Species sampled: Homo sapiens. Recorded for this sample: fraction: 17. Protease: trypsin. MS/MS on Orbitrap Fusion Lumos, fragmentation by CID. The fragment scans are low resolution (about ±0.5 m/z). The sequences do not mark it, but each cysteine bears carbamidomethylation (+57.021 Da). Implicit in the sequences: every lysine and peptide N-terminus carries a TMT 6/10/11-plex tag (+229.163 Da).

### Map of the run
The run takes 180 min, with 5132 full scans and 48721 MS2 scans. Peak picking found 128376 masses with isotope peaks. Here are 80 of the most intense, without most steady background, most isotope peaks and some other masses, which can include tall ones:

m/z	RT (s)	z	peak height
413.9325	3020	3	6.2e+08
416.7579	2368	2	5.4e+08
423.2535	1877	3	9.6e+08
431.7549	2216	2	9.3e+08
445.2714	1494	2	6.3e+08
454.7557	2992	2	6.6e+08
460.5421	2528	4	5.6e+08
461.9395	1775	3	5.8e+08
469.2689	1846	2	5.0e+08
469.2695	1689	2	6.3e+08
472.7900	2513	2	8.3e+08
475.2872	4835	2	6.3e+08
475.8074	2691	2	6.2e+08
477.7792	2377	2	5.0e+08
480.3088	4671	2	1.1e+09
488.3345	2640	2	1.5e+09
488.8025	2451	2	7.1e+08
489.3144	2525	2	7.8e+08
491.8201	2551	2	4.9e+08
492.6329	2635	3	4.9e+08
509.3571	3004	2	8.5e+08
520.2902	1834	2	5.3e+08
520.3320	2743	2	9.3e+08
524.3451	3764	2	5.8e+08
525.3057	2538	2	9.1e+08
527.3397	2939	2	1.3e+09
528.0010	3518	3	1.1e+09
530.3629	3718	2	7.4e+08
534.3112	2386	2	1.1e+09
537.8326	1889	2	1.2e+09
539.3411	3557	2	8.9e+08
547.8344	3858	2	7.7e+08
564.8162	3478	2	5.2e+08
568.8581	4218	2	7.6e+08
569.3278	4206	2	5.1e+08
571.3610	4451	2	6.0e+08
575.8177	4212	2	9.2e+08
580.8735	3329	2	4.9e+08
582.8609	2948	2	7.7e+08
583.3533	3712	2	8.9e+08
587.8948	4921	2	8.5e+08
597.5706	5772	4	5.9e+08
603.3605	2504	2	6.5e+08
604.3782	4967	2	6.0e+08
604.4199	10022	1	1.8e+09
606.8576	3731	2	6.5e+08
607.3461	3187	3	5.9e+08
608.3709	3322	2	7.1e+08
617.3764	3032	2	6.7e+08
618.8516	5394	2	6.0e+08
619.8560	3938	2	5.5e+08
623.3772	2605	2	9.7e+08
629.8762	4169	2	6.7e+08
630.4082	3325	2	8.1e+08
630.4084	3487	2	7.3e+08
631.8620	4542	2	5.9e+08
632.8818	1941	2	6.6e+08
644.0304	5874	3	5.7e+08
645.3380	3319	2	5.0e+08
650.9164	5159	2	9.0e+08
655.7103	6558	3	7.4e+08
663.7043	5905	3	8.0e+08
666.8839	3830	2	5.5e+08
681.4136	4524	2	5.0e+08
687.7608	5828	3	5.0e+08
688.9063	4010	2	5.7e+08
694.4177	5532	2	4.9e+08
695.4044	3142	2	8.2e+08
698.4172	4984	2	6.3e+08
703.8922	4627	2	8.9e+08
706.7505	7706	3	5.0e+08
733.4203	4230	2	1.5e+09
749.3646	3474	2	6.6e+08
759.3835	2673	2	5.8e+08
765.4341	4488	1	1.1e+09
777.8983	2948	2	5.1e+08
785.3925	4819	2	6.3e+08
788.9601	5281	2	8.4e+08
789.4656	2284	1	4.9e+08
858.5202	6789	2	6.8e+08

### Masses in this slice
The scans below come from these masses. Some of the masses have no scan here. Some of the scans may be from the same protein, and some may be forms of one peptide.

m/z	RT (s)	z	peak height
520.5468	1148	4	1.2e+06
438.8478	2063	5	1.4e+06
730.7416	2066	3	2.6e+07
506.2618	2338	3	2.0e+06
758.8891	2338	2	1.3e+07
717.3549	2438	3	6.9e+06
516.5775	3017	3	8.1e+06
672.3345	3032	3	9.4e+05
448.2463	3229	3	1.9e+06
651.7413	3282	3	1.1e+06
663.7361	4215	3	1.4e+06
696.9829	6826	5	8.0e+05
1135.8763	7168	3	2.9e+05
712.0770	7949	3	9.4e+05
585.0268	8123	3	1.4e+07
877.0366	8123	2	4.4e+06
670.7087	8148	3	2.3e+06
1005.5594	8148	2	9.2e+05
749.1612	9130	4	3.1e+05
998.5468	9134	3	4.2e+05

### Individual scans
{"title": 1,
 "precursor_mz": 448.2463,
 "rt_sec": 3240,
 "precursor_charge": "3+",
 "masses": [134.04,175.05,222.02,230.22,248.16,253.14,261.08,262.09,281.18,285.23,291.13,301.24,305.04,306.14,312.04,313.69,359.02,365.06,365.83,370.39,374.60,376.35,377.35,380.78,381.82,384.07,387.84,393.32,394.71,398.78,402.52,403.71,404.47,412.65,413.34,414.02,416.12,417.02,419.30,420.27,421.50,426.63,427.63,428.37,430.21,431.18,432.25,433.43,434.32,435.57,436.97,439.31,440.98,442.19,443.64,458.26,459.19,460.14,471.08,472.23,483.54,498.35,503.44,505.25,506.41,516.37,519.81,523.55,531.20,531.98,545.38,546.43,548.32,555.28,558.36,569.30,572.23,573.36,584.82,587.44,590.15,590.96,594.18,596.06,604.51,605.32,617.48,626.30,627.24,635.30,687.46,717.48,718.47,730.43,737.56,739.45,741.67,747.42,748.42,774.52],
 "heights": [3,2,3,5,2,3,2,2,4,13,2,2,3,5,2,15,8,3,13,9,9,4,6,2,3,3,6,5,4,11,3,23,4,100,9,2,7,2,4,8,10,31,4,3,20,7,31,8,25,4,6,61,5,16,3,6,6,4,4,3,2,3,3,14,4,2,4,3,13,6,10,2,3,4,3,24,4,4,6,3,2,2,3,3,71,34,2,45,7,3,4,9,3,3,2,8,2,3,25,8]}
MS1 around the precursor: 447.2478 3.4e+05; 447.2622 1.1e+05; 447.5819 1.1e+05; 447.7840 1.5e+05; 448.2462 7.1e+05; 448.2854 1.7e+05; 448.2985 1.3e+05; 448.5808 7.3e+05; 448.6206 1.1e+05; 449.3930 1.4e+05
Best hit: FQVLGPCHR
Match probability: 99%
Source protein: Molybdenum cofactor sulfurase (MOCOS, Q96EN8)
Peaks accounted for:
b3 604.51
y5 626.30
b3 iso1 605.32
y4 569.30
y5^2 313.69
b2 505.25
y4^2 285.23
b4 717.48
y6^2 370.39
y6 739.45
b5 774.52
y5 iso1 627.24
b1 377.35
b2 iso1 506.41
b4 iso1 718.47
y1 175.05

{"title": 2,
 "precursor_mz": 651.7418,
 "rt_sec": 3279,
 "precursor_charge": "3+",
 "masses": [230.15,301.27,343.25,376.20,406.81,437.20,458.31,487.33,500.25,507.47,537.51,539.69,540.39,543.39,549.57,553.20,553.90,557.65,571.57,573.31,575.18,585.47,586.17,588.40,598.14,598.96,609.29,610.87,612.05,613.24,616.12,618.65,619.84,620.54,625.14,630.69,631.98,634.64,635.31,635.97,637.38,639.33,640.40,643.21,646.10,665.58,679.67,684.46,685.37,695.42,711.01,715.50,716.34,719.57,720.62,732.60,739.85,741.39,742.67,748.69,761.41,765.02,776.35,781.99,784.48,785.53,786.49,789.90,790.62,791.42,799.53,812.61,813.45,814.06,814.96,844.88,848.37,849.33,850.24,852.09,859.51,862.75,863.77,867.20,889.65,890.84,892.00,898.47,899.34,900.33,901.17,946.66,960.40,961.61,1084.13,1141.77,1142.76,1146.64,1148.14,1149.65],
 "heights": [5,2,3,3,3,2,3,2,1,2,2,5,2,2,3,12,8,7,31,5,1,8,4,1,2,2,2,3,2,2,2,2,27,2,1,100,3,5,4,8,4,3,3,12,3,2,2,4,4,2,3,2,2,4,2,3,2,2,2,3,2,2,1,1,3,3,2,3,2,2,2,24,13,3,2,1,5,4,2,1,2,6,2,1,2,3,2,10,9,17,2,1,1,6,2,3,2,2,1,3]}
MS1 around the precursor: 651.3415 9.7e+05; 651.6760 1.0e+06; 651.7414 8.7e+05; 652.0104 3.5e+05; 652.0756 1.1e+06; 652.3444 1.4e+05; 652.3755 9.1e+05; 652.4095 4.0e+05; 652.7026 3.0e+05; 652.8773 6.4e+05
Best hit: VEQVVKPPQNK
Match probability: 99%
Source protein: Amphiregulin (AREG, P15514)
Peaks accounted for:
b6^2 571.57
b7^2 619.84
y5 812.61
y5 iso1 813.45
y6^2 585.47
b4 685.37
b3 586.17
y8^2 684.46
y9^2 748.69
b2 458.31
y1 376.20
b9^2 732.60
y5^2 406.81
b6 1141.77
b5 784.48
a1 301.27
b6 iso1 1142.76

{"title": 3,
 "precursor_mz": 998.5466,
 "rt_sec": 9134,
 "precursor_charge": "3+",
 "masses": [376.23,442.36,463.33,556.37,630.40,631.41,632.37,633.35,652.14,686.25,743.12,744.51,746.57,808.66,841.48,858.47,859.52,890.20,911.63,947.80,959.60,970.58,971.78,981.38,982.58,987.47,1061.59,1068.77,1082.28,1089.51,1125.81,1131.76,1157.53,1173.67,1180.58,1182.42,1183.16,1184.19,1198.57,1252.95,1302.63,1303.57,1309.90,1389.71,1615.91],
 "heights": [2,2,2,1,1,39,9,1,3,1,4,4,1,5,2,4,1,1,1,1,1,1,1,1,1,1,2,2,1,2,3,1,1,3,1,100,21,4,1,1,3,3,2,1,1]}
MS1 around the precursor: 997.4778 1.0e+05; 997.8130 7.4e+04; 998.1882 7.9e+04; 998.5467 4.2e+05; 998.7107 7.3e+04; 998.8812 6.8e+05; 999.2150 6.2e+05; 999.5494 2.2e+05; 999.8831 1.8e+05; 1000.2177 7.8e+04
Best hit: LVNPESGYNVSLLYDLENLPASK
Match probability: 99%
Source protein: Actin-related protein 2/3 complex subunit 2 (ARPC2, O15144)
Peaks accounted for:
b19^2 1182.42
y4 631.41
y4 iso1 632.37
b13^2 808.66
y6 858.47
b12-H2O^2 743.12
y5 744.51
b18^2 1125.81
b10 1302.63
b10 iso1 1303.57
y1 376.23
y6 iso1 859.52
b13 1615.91
b11 1389.71

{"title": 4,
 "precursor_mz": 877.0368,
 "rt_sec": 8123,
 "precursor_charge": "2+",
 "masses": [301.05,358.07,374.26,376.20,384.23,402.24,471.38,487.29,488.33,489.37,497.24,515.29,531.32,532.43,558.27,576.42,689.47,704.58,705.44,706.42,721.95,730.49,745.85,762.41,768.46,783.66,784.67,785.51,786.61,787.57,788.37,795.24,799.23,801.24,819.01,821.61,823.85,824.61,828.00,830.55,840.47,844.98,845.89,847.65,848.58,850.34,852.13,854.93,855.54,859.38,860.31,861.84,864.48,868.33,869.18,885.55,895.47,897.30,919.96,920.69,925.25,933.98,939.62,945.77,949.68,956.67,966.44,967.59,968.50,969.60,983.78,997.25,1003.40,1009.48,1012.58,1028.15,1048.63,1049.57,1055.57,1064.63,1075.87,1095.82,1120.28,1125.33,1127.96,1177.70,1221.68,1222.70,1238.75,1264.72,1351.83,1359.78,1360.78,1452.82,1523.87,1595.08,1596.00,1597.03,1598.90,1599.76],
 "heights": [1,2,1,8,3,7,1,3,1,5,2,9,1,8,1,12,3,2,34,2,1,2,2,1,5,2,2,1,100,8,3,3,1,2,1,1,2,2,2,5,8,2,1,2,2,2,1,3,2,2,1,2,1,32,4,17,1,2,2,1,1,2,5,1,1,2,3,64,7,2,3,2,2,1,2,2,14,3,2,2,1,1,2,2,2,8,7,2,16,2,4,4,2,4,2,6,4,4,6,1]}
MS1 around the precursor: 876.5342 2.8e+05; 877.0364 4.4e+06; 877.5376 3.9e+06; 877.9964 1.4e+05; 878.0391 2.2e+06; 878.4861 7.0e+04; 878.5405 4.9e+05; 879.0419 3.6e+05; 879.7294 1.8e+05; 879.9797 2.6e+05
Best hit: ATLW[Trp->Kynurenin]YVPLSLK
Match probability: 90%
Source protein: Cytosolic acyl coenzyme A thioester hydrolase (ACOT7, O00154)
Peaks accounted for:
y5 786.61
b6 967.59
b4 705.44
prec-H2O^2 868.33
y6 885.55
y8 1238.75
y7 1048.63
y3 576.42
b3 515.29
b8 1177.70
a5 840.47
y1 376.20
y5 iso1 787.57
y8-NH3 1221.68
b6 iso1 968.50
b2 402.24
y2 489.37
a6 939.62
y5-H2O 768.46
y9 1351.83
b10-H2O 1359.78
y10 1452.82
b2-H2O 384.23
y7 iso1 1049.57
a3 487.29
y4 689.47
b3-H2O 497.24
b7 1064.63
b4 iso1 706.42
y8-NH3 iso1 1222.70
b10-H2O iso1 1360.78

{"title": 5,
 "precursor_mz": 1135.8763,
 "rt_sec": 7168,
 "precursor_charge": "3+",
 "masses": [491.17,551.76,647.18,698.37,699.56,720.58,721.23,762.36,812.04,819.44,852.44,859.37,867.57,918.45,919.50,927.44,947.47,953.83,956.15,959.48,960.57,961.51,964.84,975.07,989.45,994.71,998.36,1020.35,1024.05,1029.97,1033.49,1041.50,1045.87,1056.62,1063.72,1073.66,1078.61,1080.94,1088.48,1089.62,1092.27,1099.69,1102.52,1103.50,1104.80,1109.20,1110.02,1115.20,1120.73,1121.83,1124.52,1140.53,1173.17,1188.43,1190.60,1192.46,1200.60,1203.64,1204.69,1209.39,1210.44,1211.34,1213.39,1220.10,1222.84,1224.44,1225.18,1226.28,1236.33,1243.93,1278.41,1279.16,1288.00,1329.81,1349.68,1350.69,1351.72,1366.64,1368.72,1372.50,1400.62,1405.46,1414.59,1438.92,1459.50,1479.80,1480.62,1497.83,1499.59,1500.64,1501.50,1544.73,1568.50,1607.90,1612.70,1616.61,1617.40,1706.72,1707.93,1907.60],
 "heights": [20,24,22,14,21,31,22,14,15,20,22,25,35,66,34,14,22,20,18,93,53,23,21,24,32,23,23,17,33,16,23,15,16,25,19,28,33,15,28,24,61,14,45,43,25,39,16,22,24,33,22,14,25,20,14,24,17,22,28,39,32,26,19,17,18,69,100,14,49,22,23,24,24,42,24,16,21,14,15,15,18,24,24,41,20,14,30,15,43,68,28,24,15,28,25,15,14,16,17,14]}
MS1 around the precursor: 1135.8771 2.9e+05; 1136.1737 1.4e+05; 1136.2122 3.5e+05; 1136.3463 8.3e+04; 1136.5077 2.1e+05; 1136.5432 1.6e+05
Best hit: SQDSTAVALSDSSSTQDFFNEPTSLLEGSR
Match probability: 90%
Source protein: Calcineurin-binding protein cabin-1 (CABIN1, Q9Y6J0)
Peaks accounted for:
y9 959.48
b21^2 1224.44
b7 918.45
y9 iso1 960.57
b9 or b19^2 1102.52
y25^2 1329.81
y20^2 1109.20
y22^2 1209.39
b7 iso1 919.50
b8 989.45
y10 1088.48
y12 1349.68
y10 iso1 1089.62
b4 647.18
b6 819.44
y12 iso1 1350.69
b24^2 1366.64
b26^2 1479.80

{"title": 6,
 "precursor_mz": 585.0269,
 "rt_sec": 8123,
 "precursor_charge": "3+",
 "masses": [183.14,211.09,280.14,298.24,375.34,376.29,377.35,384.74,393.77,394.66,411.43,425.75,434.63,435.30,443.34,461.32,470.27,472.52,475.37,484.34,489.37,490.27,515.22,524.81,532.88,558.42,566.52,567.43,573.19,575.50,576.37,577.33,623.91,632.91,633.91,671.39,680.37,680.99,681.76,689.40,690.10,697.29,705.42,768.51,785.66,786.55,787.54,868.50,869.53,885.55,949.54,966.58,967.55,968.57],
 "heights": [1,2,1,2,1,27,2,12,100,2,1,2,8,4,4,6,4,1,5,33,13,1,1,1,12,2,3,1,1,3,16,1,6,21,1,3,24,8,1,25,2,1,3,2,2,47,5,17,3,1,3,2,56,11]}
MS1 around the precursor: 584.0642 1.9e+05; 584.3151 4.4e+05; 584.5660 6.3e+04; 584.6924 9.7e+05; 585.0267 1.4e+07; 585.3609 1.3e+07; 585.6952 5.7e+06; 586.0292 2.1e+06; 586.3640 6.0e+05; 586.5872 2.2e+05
The same neutral mass as scan 4, in a different charge state and at about the same time. Shared peaks include that scan's b4, b6, y1, y2, y3 and y5.
Best hit: ATLW[Trp->Kynurenin]YVPLSLK
Match probability: 90%
Source protein: Cytosolic acyl coenzyme A thioester hydrolase (ACOT7, O00154)
Peaks accounted for:
y5^2 393.77
b6 967.55
y5 786.55
b6^2 484.34
y1 376.29
y4 or b10^2 689.40
b10-H2O^2 680.37
b9^2 632.91
b5 868.50
y3 576.37
y2 489.37
y5-H2O^2 384.74
b7^2 532.88
b6 iso1 968.57
b5^2 or y6-H2O^2 434.63
b9-H2O^2 623.91
b6-H2O^2 475.37
y5 iso1 787.54
y6^2 443.34
b5 iso1 869.53
b4 705.42
b6-H2O 949.54
y4-H2O 671.39
y1 iso1 377.35
y2 iso1 490.27
y3 iso1 577.33

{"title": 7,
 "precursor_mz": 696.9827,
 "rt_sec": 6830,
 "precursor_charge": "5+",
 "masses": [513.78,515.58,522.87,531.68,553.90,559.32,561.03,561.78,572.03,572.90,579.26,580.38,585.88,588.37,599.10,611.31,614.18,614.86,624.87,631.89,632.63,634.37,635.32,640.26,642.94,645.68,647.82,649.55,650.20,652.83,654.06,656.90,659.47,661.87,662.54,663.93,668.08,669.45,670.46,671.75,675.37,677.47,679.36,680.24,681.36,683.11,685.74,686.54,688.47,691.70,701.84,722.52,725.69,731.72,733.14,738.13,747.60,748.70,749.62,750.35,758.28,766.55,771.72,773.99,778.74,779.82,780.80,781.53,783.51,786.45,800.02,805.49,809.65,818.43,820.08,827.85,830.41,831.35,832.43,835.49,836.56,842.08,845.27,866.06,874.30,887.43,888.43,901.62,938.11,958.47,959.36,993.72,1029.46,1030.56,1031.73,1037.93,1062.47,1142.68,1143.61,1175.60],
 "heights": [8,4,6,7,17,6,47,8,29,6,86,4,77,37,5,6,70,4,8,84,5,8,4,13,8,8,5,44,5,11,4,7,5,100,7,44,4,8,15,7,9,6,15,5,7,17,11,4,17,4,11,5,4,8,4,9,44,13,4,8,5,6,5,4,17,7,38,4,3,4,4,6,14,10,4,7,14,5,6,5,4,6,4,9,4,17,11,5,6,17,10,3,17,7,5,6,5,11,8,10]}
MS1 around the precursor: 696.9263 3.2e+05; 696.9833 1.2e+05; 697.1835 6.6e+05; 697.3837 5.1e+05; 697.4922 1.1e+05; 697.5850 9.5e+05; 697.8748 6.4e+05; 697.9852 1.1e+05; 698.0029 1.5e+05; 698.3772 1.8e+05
Best hit: unknown

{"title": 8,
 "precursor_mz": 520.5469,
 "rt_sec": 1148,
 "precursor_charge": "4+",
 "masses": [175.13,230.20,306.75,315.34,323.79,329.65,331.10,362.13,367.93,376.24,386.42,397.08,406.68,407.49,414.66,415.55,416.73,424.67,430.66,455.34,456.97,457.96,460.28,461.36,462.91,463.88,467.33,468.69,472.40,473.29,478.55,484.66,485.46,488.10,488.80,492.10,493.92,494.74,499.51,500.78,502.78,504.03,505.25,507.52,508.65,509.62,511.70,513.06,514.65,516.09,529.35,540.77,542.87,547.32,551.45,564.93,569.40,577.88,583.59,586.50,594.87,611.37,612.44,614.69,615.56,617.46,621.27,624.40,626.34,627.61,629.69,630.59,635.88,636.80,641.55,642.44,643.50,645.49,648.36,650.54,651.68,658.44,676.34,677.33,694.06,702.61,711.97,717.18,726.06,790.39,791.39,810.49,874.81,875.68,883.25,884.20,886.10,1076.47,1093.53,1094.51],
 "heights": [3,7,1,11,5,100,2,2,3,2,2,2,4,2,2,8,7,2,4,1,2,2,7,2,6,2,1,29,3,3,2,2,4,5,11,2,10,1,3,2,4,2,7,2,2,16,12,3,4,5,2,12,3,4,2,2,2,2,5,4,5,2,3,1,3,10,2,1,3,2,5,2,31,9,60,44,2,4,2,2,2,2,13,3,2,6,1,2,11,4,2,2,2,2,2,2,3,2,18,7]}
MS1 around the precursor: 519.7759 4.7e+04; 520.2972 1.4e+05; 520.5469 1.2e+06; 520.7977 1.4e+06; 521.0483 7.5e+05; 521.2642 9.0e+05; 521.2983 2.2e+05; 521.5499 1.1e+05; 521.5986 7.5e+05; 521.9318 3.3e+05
Best hit: TESENTSDKPKR
Match probability: 99%
Source protein: Amphiregulin (AREG, P15514)
Peaks accounted for:
b11^3 635.88
y8^3 468.69
b8 1093.53
b4 676.34
y10^3 540.77
y9^3 511.70
y3^2 315.34
b9^2 726.06
y4^2 493.92
b2 460.28
b8 iso1 1094.51
y8^2 702.61
y6^2 594.87
b5 790.39
y7^2 645.49
y1 175.13
y3-NH3 612.44
b4 iso1 677.33
b3-H2O 529.35
b5 iso1 791.39
b2 iso1 461.36

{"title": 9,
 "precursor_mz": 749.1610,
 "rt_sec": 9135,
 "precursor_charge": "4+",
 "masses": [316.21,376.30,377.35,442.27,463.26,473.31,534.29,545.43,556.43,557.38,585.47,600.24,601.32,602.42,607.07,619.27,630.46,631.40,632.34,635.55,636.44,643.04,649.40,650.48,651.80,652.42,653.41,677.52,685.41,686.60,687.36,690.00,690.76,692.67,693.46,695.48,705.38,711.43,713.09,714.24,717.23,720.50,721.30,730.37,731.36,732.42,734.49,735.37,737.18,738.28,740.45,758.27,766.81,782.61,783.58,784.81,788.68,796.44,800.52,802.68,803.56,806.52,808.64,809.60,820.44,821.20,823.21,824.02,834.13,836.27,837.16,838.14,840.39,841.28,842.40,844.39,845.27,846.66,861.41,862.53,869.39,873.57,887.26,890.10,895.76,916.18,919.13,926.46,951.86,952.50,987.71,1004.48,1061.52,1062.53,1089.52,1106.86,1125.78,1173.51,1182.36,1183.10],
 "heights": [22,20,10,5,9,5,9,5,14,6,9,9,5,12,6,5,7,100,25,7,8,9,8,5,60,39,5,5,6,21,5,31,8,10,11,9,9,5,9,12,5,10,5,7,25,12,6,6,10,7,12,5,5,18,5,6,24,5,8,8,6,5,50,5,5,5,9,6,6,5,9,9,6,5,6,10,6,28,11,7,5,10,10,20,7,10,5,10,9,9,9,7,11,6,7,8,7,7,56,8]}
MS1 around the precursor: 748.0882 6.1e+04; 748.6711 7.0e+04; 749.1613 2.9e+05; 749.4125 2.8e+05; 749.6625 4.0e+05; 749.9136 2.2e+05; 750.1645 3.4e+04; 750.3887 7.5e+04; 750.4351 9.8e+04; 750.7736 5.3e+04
The same neutral mass as scan 3, in a different charge state and at about the same time. Recurring here: scan 3's b13^2, b19^2, y1 and y4.
Best hit: LVNPESGYNVSLLYDLENLPASK
Match probability: 99%
Source protein: Actin-related protein 2/3 complex subunit 2 (ARPC2, O15144)
Peaks accounted for:
y4 631.40
b10^2 651.80
b19^2 1182.36
b13^2 808.64
y10^2 690.00
y13^2 846.66
y4 iso1 632.34
y4^2 316.21
b11-H2O^2 686.60
y1 376.30
b14^2 890.10
b5 782.61
b3 556.43
b7 926.46
y2 463.26
y7 987.71
y3 534.29
b11^2 695.48
b4-NH3 636.44
y18^2 1106.86
b8 1089.52
b3 iso1 557.38
b6 869.39
b2 442.27
b5 iso1 783.58

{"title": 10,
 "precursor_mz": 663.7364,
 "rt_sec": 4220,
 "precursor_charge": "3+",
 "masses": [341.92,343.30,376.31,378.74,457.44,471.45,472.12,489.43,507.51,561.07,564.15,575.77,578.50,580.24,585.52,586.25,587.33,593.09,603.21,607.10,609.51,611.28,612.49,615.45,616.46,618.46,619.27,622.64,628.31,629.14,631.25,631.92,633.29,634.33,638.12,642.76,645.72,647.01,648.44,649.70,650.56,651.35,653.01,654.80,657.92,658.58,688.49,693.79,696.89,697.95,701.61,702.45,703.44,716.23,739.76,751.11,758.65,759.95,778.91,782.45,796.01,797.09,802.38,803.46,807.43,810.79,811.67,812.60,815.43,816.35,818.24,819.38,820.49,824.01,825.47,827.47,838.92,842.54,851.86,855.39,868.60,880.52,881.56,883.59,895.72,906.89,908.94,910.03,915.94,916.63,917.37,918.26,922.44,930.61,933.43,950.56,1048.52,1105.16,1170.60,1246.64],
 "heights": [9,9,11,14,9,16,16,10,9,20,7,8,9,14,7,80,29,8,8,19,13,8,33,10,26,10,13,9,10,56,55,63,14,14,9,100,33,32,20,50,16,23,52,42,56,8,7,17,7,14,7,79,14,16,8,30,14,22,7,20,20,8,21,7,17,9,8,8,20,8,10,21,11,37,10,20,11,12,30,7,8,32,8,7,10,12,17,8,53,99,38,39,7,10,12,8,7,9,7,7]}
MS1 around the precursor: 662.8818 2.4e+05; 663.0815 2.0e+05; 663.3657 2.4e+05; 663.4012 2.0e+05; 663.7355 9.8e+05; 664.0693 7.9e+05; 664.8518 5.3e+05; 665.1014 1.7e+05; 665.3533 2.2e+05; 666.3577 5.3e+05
Best hit: IQDKLNSNELK
Match probability: 99%
Source protein: Calcineurin-binding protein cabin-1 (CABIN1, Q9Y6J0)
Peaks accounted for:
b3 or b6^2 586.25
y8^2 702.45
prec-H2O^3 657.92
b7^2 629.14
y10^2 824.01
b9^2 or y9-H2O^2 751.11
y9^2 759.95
y5 819.38
b10^2 807.43
b2 or y2-H2O 471.45
y6 933.43
y5 iso1 820.49
y1 376.31
y2 489.43
y3 618.46
b1 343.30
b6 1170.60

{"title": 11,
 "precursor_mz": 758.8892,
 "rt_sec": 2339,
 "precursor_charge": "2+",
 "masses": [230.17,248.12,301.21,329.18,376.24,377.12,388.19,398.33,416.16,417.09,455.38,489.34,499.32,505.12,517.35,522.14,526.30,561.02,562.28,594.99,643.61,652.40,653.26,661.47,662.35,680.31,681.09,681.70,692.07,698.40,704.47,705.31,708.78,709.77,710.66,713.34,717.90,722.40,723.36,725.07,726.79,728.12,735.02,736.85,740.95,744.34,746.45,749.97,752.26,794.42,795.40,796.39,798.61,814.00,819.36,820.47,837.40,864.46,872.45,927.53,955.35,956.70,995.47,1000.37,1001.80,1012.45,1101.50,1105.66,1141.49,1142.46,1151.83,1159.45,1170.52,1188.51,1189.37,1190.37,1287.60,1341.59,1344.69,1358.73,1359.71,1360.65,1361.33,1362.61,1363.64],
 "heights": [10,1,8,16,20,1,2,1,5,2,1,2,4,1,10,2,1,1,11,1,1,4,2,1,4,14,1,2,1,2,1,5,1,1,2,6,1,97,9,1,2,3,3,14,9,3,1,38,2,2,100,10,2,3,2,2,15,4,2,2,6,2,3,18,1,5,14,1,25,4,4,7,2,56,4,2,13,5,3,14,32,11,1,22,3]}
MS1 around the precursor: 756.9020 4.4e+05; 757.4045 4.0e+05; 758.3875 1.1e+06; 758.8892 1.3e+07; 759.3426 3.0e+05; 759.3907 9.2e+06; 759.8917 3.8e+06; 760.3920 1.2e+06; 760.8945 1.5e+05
Best hit: VSTYDCGEK
Match probability: 99%
Source protein: Molybdenum cofactor sulfurase (MOCOS, Q96EN8)
Peaks accounted for:
b5 795.40
y4 722.40
y8 1188.51
prec-H2O^2 749.97
b8 1141.49
y1 376.24
y6 1000.37
b1 329.18
y5 837.40
b4 680.31
y7 1101.50
y3 562.28
b5 iso1 796.39
b3 517.35
y4 iso1 723.36
a1 301.21
b6 955.35
y4-NH3 705.31
b2 416.16
b7 1012.45
b3-H2O 499.32
b4-H2O 662.35
a4 652.40
b8 iso1 1142.46
y8 iso1 1189.37
y8-H2O 1170.52
y5-NH3 820.47
b2 iso1 417.09
y1 iso1 377.12

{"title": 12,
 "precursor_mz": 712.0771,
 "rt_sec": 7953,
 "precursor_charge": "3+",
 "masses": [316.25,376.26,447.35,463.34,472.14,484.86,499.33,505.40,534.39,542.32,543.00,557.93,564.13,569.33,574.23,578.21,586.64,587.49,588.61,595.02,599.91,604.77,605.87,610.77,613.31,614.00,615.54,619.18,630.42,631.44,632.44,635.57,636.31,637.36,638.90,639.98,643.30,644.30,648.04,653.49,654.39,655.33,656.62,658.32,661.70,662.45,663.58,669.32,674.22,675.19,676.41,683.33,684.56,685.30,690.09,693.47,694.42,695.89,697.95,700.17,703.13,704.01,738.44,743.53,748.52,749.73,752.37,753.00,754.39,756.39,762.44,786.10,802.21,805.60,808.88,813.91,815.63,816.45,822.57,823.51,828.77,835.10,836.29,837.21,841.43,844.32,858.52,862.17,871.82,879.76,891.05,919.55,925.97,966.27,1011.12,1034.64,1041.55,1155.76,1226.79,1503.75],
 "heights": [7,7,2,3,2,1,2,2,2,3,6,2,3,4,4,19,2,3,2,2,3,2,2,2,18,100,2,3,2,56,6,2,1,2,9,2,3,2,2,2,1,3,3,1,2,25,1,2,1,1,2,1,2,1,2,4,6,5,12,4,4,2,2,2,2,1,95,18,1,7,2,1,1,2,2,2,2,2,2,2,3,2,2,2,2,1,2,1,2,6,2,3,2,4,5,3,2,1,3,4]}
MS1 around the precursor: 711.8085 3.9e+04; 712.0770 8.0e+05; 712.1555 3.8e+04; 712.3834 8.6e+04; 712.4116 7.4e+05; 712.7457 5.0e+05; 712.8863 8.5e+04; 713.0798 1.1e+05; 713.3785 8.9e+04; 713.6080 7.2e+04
Compared with scan 9, this peptide measures about 859.41 Da lighter. Shared peaks include that scan's y1, y2, y4 and y10^2. Shifted by that mass, divided by the ion's charge: that scan's b19^2 to 752.37 (b11^2 here).
Best hit: NVSLLYDLENLPASK
Match probability: 99%
Source protein: Actin-related protein 2/3 complex subunit 2 (ARPC2, O15144)
Peaks accounted for:
b11^2 752.37
y4 631.44
y4-H2O 613.31
b9^2 638.90
b5 756.39
y1 376.26
y4 iso1 632.44
b10^2 695.89
b11 1503.75
b6 919.55
y2 463.34
b4 643.30
b7 1034.64
y10^2 690.09
y6 858.52
b5-H2O 738.44

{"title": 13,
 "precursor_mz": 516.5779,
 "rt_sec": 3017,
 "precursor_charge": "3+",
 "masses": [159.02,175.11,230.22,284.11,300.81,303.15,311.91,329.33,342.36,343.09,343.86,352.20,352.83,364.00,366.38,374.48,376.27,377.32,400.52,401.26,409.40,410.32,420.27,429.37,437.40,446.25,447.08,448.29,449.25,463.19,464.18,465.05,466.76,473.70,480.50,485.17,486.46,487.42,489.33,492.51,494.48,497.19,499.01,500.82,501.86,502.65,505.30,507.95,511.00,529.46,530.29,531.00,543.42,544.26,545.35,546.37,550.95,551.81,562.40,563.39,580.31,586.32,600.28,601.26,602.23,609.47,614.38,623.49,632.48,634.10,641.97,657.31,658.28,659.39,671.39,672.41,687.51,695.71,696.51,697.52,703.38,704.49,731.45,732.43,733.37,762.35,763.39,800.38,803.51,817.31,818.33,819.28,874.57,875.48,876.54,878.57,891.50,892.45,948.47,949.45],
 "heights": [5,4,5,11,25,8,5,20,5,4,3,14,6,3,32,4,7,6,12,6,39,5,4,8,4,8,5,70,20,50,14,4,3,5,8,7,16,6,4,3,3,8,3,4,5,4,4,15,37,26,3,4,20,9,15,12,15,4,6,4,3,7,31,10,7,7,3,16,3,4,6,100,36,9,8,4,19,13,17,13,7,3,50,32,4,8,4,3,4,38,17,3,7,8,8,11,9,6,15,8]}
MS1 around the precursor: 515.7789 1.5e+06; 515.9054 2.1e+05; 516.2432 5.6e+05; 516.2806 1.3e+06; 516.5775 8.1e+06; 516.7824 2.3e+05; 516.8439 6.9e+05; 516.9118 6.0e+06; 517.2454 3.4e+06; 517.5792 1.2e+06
Best hit: FAPWCGHCQR
Match probability: 99%
Source protein: Thioredoxin domain-containing protein 5 (TXNDC5, Q8NBS9)
Peaks accounted for:
y5 657.31
b2 448.29
b4 731.45
y3 463.19
y6^2 409.40
y6 817.31
y5 iso1 658.28
b4^2 366.38
y4 600.28
y4^2 300.81
y5^2 329.33
b2 iso1 449.25
b7^2 543.42
b9^2 687.51
y6 iso1 818.33
b8^2 623.49
b6 948.47
y8^2 550.95
b3 545.35
y3 iso1 464.18
y4 iso1 601.26
b5 891.50
y2 303.15
b6 iso1 949.45
y9^2 586.32
b5 iso1 892.45
immonium W 159.02
y1 175.11
a2 420.27

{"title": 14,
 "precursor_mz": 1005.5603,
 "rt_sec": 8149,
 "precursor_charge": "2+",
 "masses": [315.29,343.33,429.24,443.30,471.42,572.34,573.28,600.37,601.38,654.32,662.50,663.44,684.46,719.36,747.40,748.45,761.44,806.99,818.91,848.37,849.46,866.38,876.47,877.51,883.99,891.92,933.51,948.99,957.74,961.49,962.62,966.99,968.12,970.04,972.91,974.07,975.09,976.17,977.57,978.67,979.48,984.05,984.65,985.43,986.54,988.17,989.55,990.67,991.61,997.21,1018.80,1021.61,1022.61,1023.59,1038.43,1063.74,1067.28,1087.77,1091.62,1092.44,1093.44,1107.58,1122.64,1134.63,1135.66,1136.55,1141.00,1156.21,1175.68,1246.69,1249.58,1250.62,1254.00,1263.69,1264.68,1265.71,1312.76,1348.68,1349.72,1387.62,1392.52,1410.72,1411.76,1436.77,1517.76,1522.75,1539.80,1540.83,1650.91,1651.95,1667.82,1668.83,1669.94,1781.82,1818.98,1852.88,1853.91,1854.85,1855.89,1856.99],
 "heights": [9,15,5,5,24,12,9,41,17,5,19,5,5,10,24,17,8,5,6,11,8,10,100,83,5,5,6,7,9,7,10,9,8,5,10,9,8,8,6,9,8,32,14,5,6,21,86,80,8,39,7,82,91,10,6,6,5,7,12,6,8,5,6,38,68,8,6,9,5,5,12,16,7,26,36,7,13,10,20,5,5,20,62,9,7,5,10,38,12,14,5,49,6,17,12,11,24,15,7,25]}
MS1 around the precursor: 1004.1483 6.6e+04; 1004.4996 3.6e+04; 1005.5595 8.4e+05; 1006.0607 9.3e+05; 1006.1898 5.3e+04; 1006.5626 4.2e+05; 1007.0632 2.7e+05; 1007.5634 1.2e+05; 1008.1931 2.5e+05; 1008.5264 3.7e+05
Best hit: LQEFELPYVSVTSLR
Match probability: 99%
Source protein: Sorting nexin-17 (SNX17, Q15036)
Peaks accounted for:
b5 876.47
b6 989.55
y9 1021.61
b3 600.37
y10 1134.63
y11 1263.69
b2 471.42
b4 747.40
y12 1410.72
y6 662.50
b3 iso1 601.38
b1 343.33
y14-NH3 iso1 1651.95
b8 1249.58
a3 572.34
b14-NH3 1818.98
y14-NH3 1650.91
b9 1348.68
a4 719.36
y13 1539.80
a1 315.29
y7 761.44
a6 961.49
b11-NH3 1517.76
y13-NH3 1522.75
a2 443.30
y6 iso1 663.44
y14 1667.82
y11-NH3 1246.69

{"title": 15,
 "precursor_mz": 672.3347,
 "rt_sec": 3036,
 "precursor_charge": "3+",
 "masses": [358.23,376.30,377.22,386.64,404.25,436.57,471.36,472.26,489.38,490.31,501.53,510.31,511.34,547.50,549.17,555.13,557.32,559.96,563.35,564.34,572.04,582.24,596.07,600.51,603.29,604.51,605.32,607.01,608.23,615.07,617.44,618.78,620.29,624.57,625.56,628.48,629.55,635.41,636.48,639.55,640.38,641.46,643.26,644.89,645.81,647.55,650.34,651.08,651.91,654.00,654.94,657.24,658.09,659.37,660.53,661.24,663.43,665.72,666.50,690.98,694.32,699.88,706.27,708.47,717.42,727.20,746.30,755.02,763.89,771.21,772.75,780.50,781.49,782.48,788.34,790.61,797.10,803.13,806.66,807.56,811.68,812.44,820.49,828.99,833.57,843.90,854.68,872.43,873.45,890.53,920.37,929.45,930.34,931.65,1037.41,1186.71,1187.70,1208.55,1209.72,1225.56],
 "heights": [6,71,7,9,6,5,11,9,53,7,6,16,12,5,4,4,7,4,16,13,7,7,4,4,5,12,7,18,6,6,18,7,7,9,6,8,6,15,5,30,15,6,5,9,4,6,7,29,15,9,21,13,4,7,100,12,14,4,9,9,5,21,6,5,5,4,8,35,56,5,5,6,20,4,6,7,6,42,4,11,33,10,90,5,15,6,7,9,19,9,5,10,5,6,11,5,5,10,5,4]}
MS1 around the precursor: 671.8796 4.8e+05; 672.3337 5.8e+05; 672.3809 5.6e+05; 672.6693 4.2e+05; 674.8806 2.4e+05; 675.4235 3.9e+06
Best hit: SNEDQSM[Oxidation]GNW[Trp->Kynurenin]QIK
Match probability: 90%
Source protein: Prelamin-A/C (LMNA, P02545)
Peaks accounted for:
b12^2 820.49
y1 376.30
b11^2 763.89
y2 489.38
b5 803.13
b11-H2O^2 755.02
b12-H2O^2 811.68
b10^2 699.88
y8^2 607.01
y3 617.44
y7^2 563.35
b7-H2O^2 510.31
b4-H2O 657.24
y4 807.56
b7 1037.41
y2-H2O 471.36
b9 1208.55
b6-H2O 872.43
prec-H2O^3 666.50
b10-H2O^2 690.98
b6 890.53
y2 iso1 490.31
y1 iso1 377.22
b9 iso1 1209.72
b4-H2O iso1 658.09

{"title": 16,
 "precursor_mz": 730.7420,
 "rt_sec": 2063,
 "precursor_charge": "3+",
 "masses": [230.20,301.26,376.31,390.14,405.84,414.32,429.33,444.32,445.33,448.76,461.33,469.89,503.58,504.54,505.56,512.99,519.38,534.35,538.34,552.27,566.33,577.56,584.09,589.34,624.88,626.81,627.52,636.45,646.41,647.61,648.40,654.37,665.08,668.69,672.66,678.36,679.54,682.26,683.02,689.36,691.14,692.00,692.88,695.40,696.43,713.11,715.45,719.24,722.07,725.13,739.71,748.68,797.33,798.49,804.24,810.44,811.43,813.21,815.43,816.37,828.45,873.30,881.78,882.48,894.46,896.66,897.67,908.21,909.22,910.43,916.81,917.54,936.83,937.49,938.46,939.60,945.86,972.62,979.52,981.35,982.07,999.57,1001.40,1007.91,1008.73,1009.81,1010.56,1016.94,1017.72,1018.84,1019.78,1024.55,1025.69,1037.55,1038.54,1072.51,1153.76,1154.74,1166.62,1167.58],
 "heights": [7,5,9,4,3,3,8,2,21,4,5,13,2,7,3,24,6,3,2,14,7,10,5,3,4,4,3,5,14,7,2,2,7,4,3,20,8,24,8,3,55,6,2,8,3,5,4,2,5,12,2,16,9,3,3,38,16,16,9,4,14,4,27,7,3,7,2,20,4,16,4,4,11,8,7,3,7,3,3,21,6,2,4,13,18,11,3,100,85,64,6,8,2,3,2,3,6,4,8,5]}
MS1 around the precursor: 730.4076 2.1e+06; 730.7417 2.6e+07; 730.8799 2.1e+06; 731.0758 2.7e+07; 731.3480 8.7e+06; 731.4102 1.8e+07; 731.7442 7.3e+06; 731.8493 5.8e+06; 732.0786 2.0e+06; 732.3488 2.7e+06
Best hit: AQHEDQVEQYKK
Match probability: 99%
Source protein: Prelamin-A/C (LMNA, P02545)
Peaks accounted for:
y7^2 691.14
b5 810.44
y10^2 881.78
y4^2 512.99
b11^2 908.21
b4-NH3 678.36
y9^2 813.21
y8^2 748.68
b5 iso1 811.43
b6^2 469.89
prec-H2O^3 725.13
y5^2 577.56
y1 376.31
b8 1166.62
y4 1024.55
b4-NH3 iso1 679.54
b2 429.33
b4 695.40
y3 896.66
b3 566.33
y5 1153.76
b1 301.26
b8 iso1 1167.58
y5 iso1 1154.74
b7 1037.55
b4 iso1 696.43
a3 538.34
y4 iso1 1025.69
b7 iso1 1038.54
y3 iso1 897.67

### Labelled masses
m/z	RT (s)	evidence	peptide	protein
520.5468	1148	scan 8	TESENTSDKPKR	AREG
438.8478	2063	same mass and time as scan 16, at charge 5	AQHEDQVEQYKK	LMNA
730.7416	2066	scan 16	AQHEDQVEQYKK	LMNA
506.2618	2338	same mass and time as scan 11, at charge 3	VSTYDCGEK	MOCOS
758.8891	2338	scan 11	VSTYDCGEK	MOCOS
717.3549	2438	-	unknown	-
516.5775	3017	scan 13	FAPWCGHCQR	TXNDC5
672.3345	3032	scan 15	SNEDQSM[Oxidation]GNW[Trp->Kynurenin]QIK	LMNA
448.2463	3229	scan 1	FQVLGPCHR	MOCOS
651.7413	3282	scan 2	VEQVVKPPQNK	AREG
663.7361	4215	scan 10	IQDKLNSNELK	CABIN1
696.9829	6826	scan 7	unknown	-
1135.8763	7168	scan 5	SQDSTAVALSDSSSTQDFFNEPTSLLEGSR	CABIN1
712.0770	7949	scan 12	NVSLLYDLENLPASK	ARPC2
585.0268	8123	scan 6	ATLW[Trp->Kynurenin]YVPLSLK	ACOT7
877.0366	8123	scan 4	ATLW[Trp->Kynurenin]YVPLSLK	ACOT7
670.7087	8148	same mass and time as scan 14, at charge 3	LQEFELPYVSVTSLR	SNX17
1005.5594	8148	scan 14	LQEFELPYVSVTSLR	SNX17
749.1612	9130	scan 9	LVNPESGYNVSLLYDLENLPASK	ARPC2
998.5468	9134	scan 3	LVNPESGYNVSLLYDLENLPASK	ARPC2

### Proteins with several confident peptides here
- Scans 1 and 11: 2 peptides of Molybdenum cofactor sulfurase (MOCOS, Q96EN8). These scans cover residues 681-689 and 802-810 of its 888 residues.
- Scans 2 and 8: 2 peptides of Amphiregulin (AREG, P15514). These scans cover residues 104-126 of its 252 residues.
- Scans 3, 9 and 12: 2 peptides of Actin-related protein 2/3 complex subunit 2 (ARPC2, O15144). These scans cover residues 84-106 of its 300 residues.
- Scans 5 and 10: 2 peptides of Calcineurin-binding protein cabin-1 (CABIN1, Q9Y6J0). These scans cover residues 1103-1113 and 1375-1404 of its 2220 residues.
- Scans 15 and 16: 2 peptides of Prelamin-A/C (LMNA, P02545). These scans cover residues 250-261 and 458-470 of its 664 residues.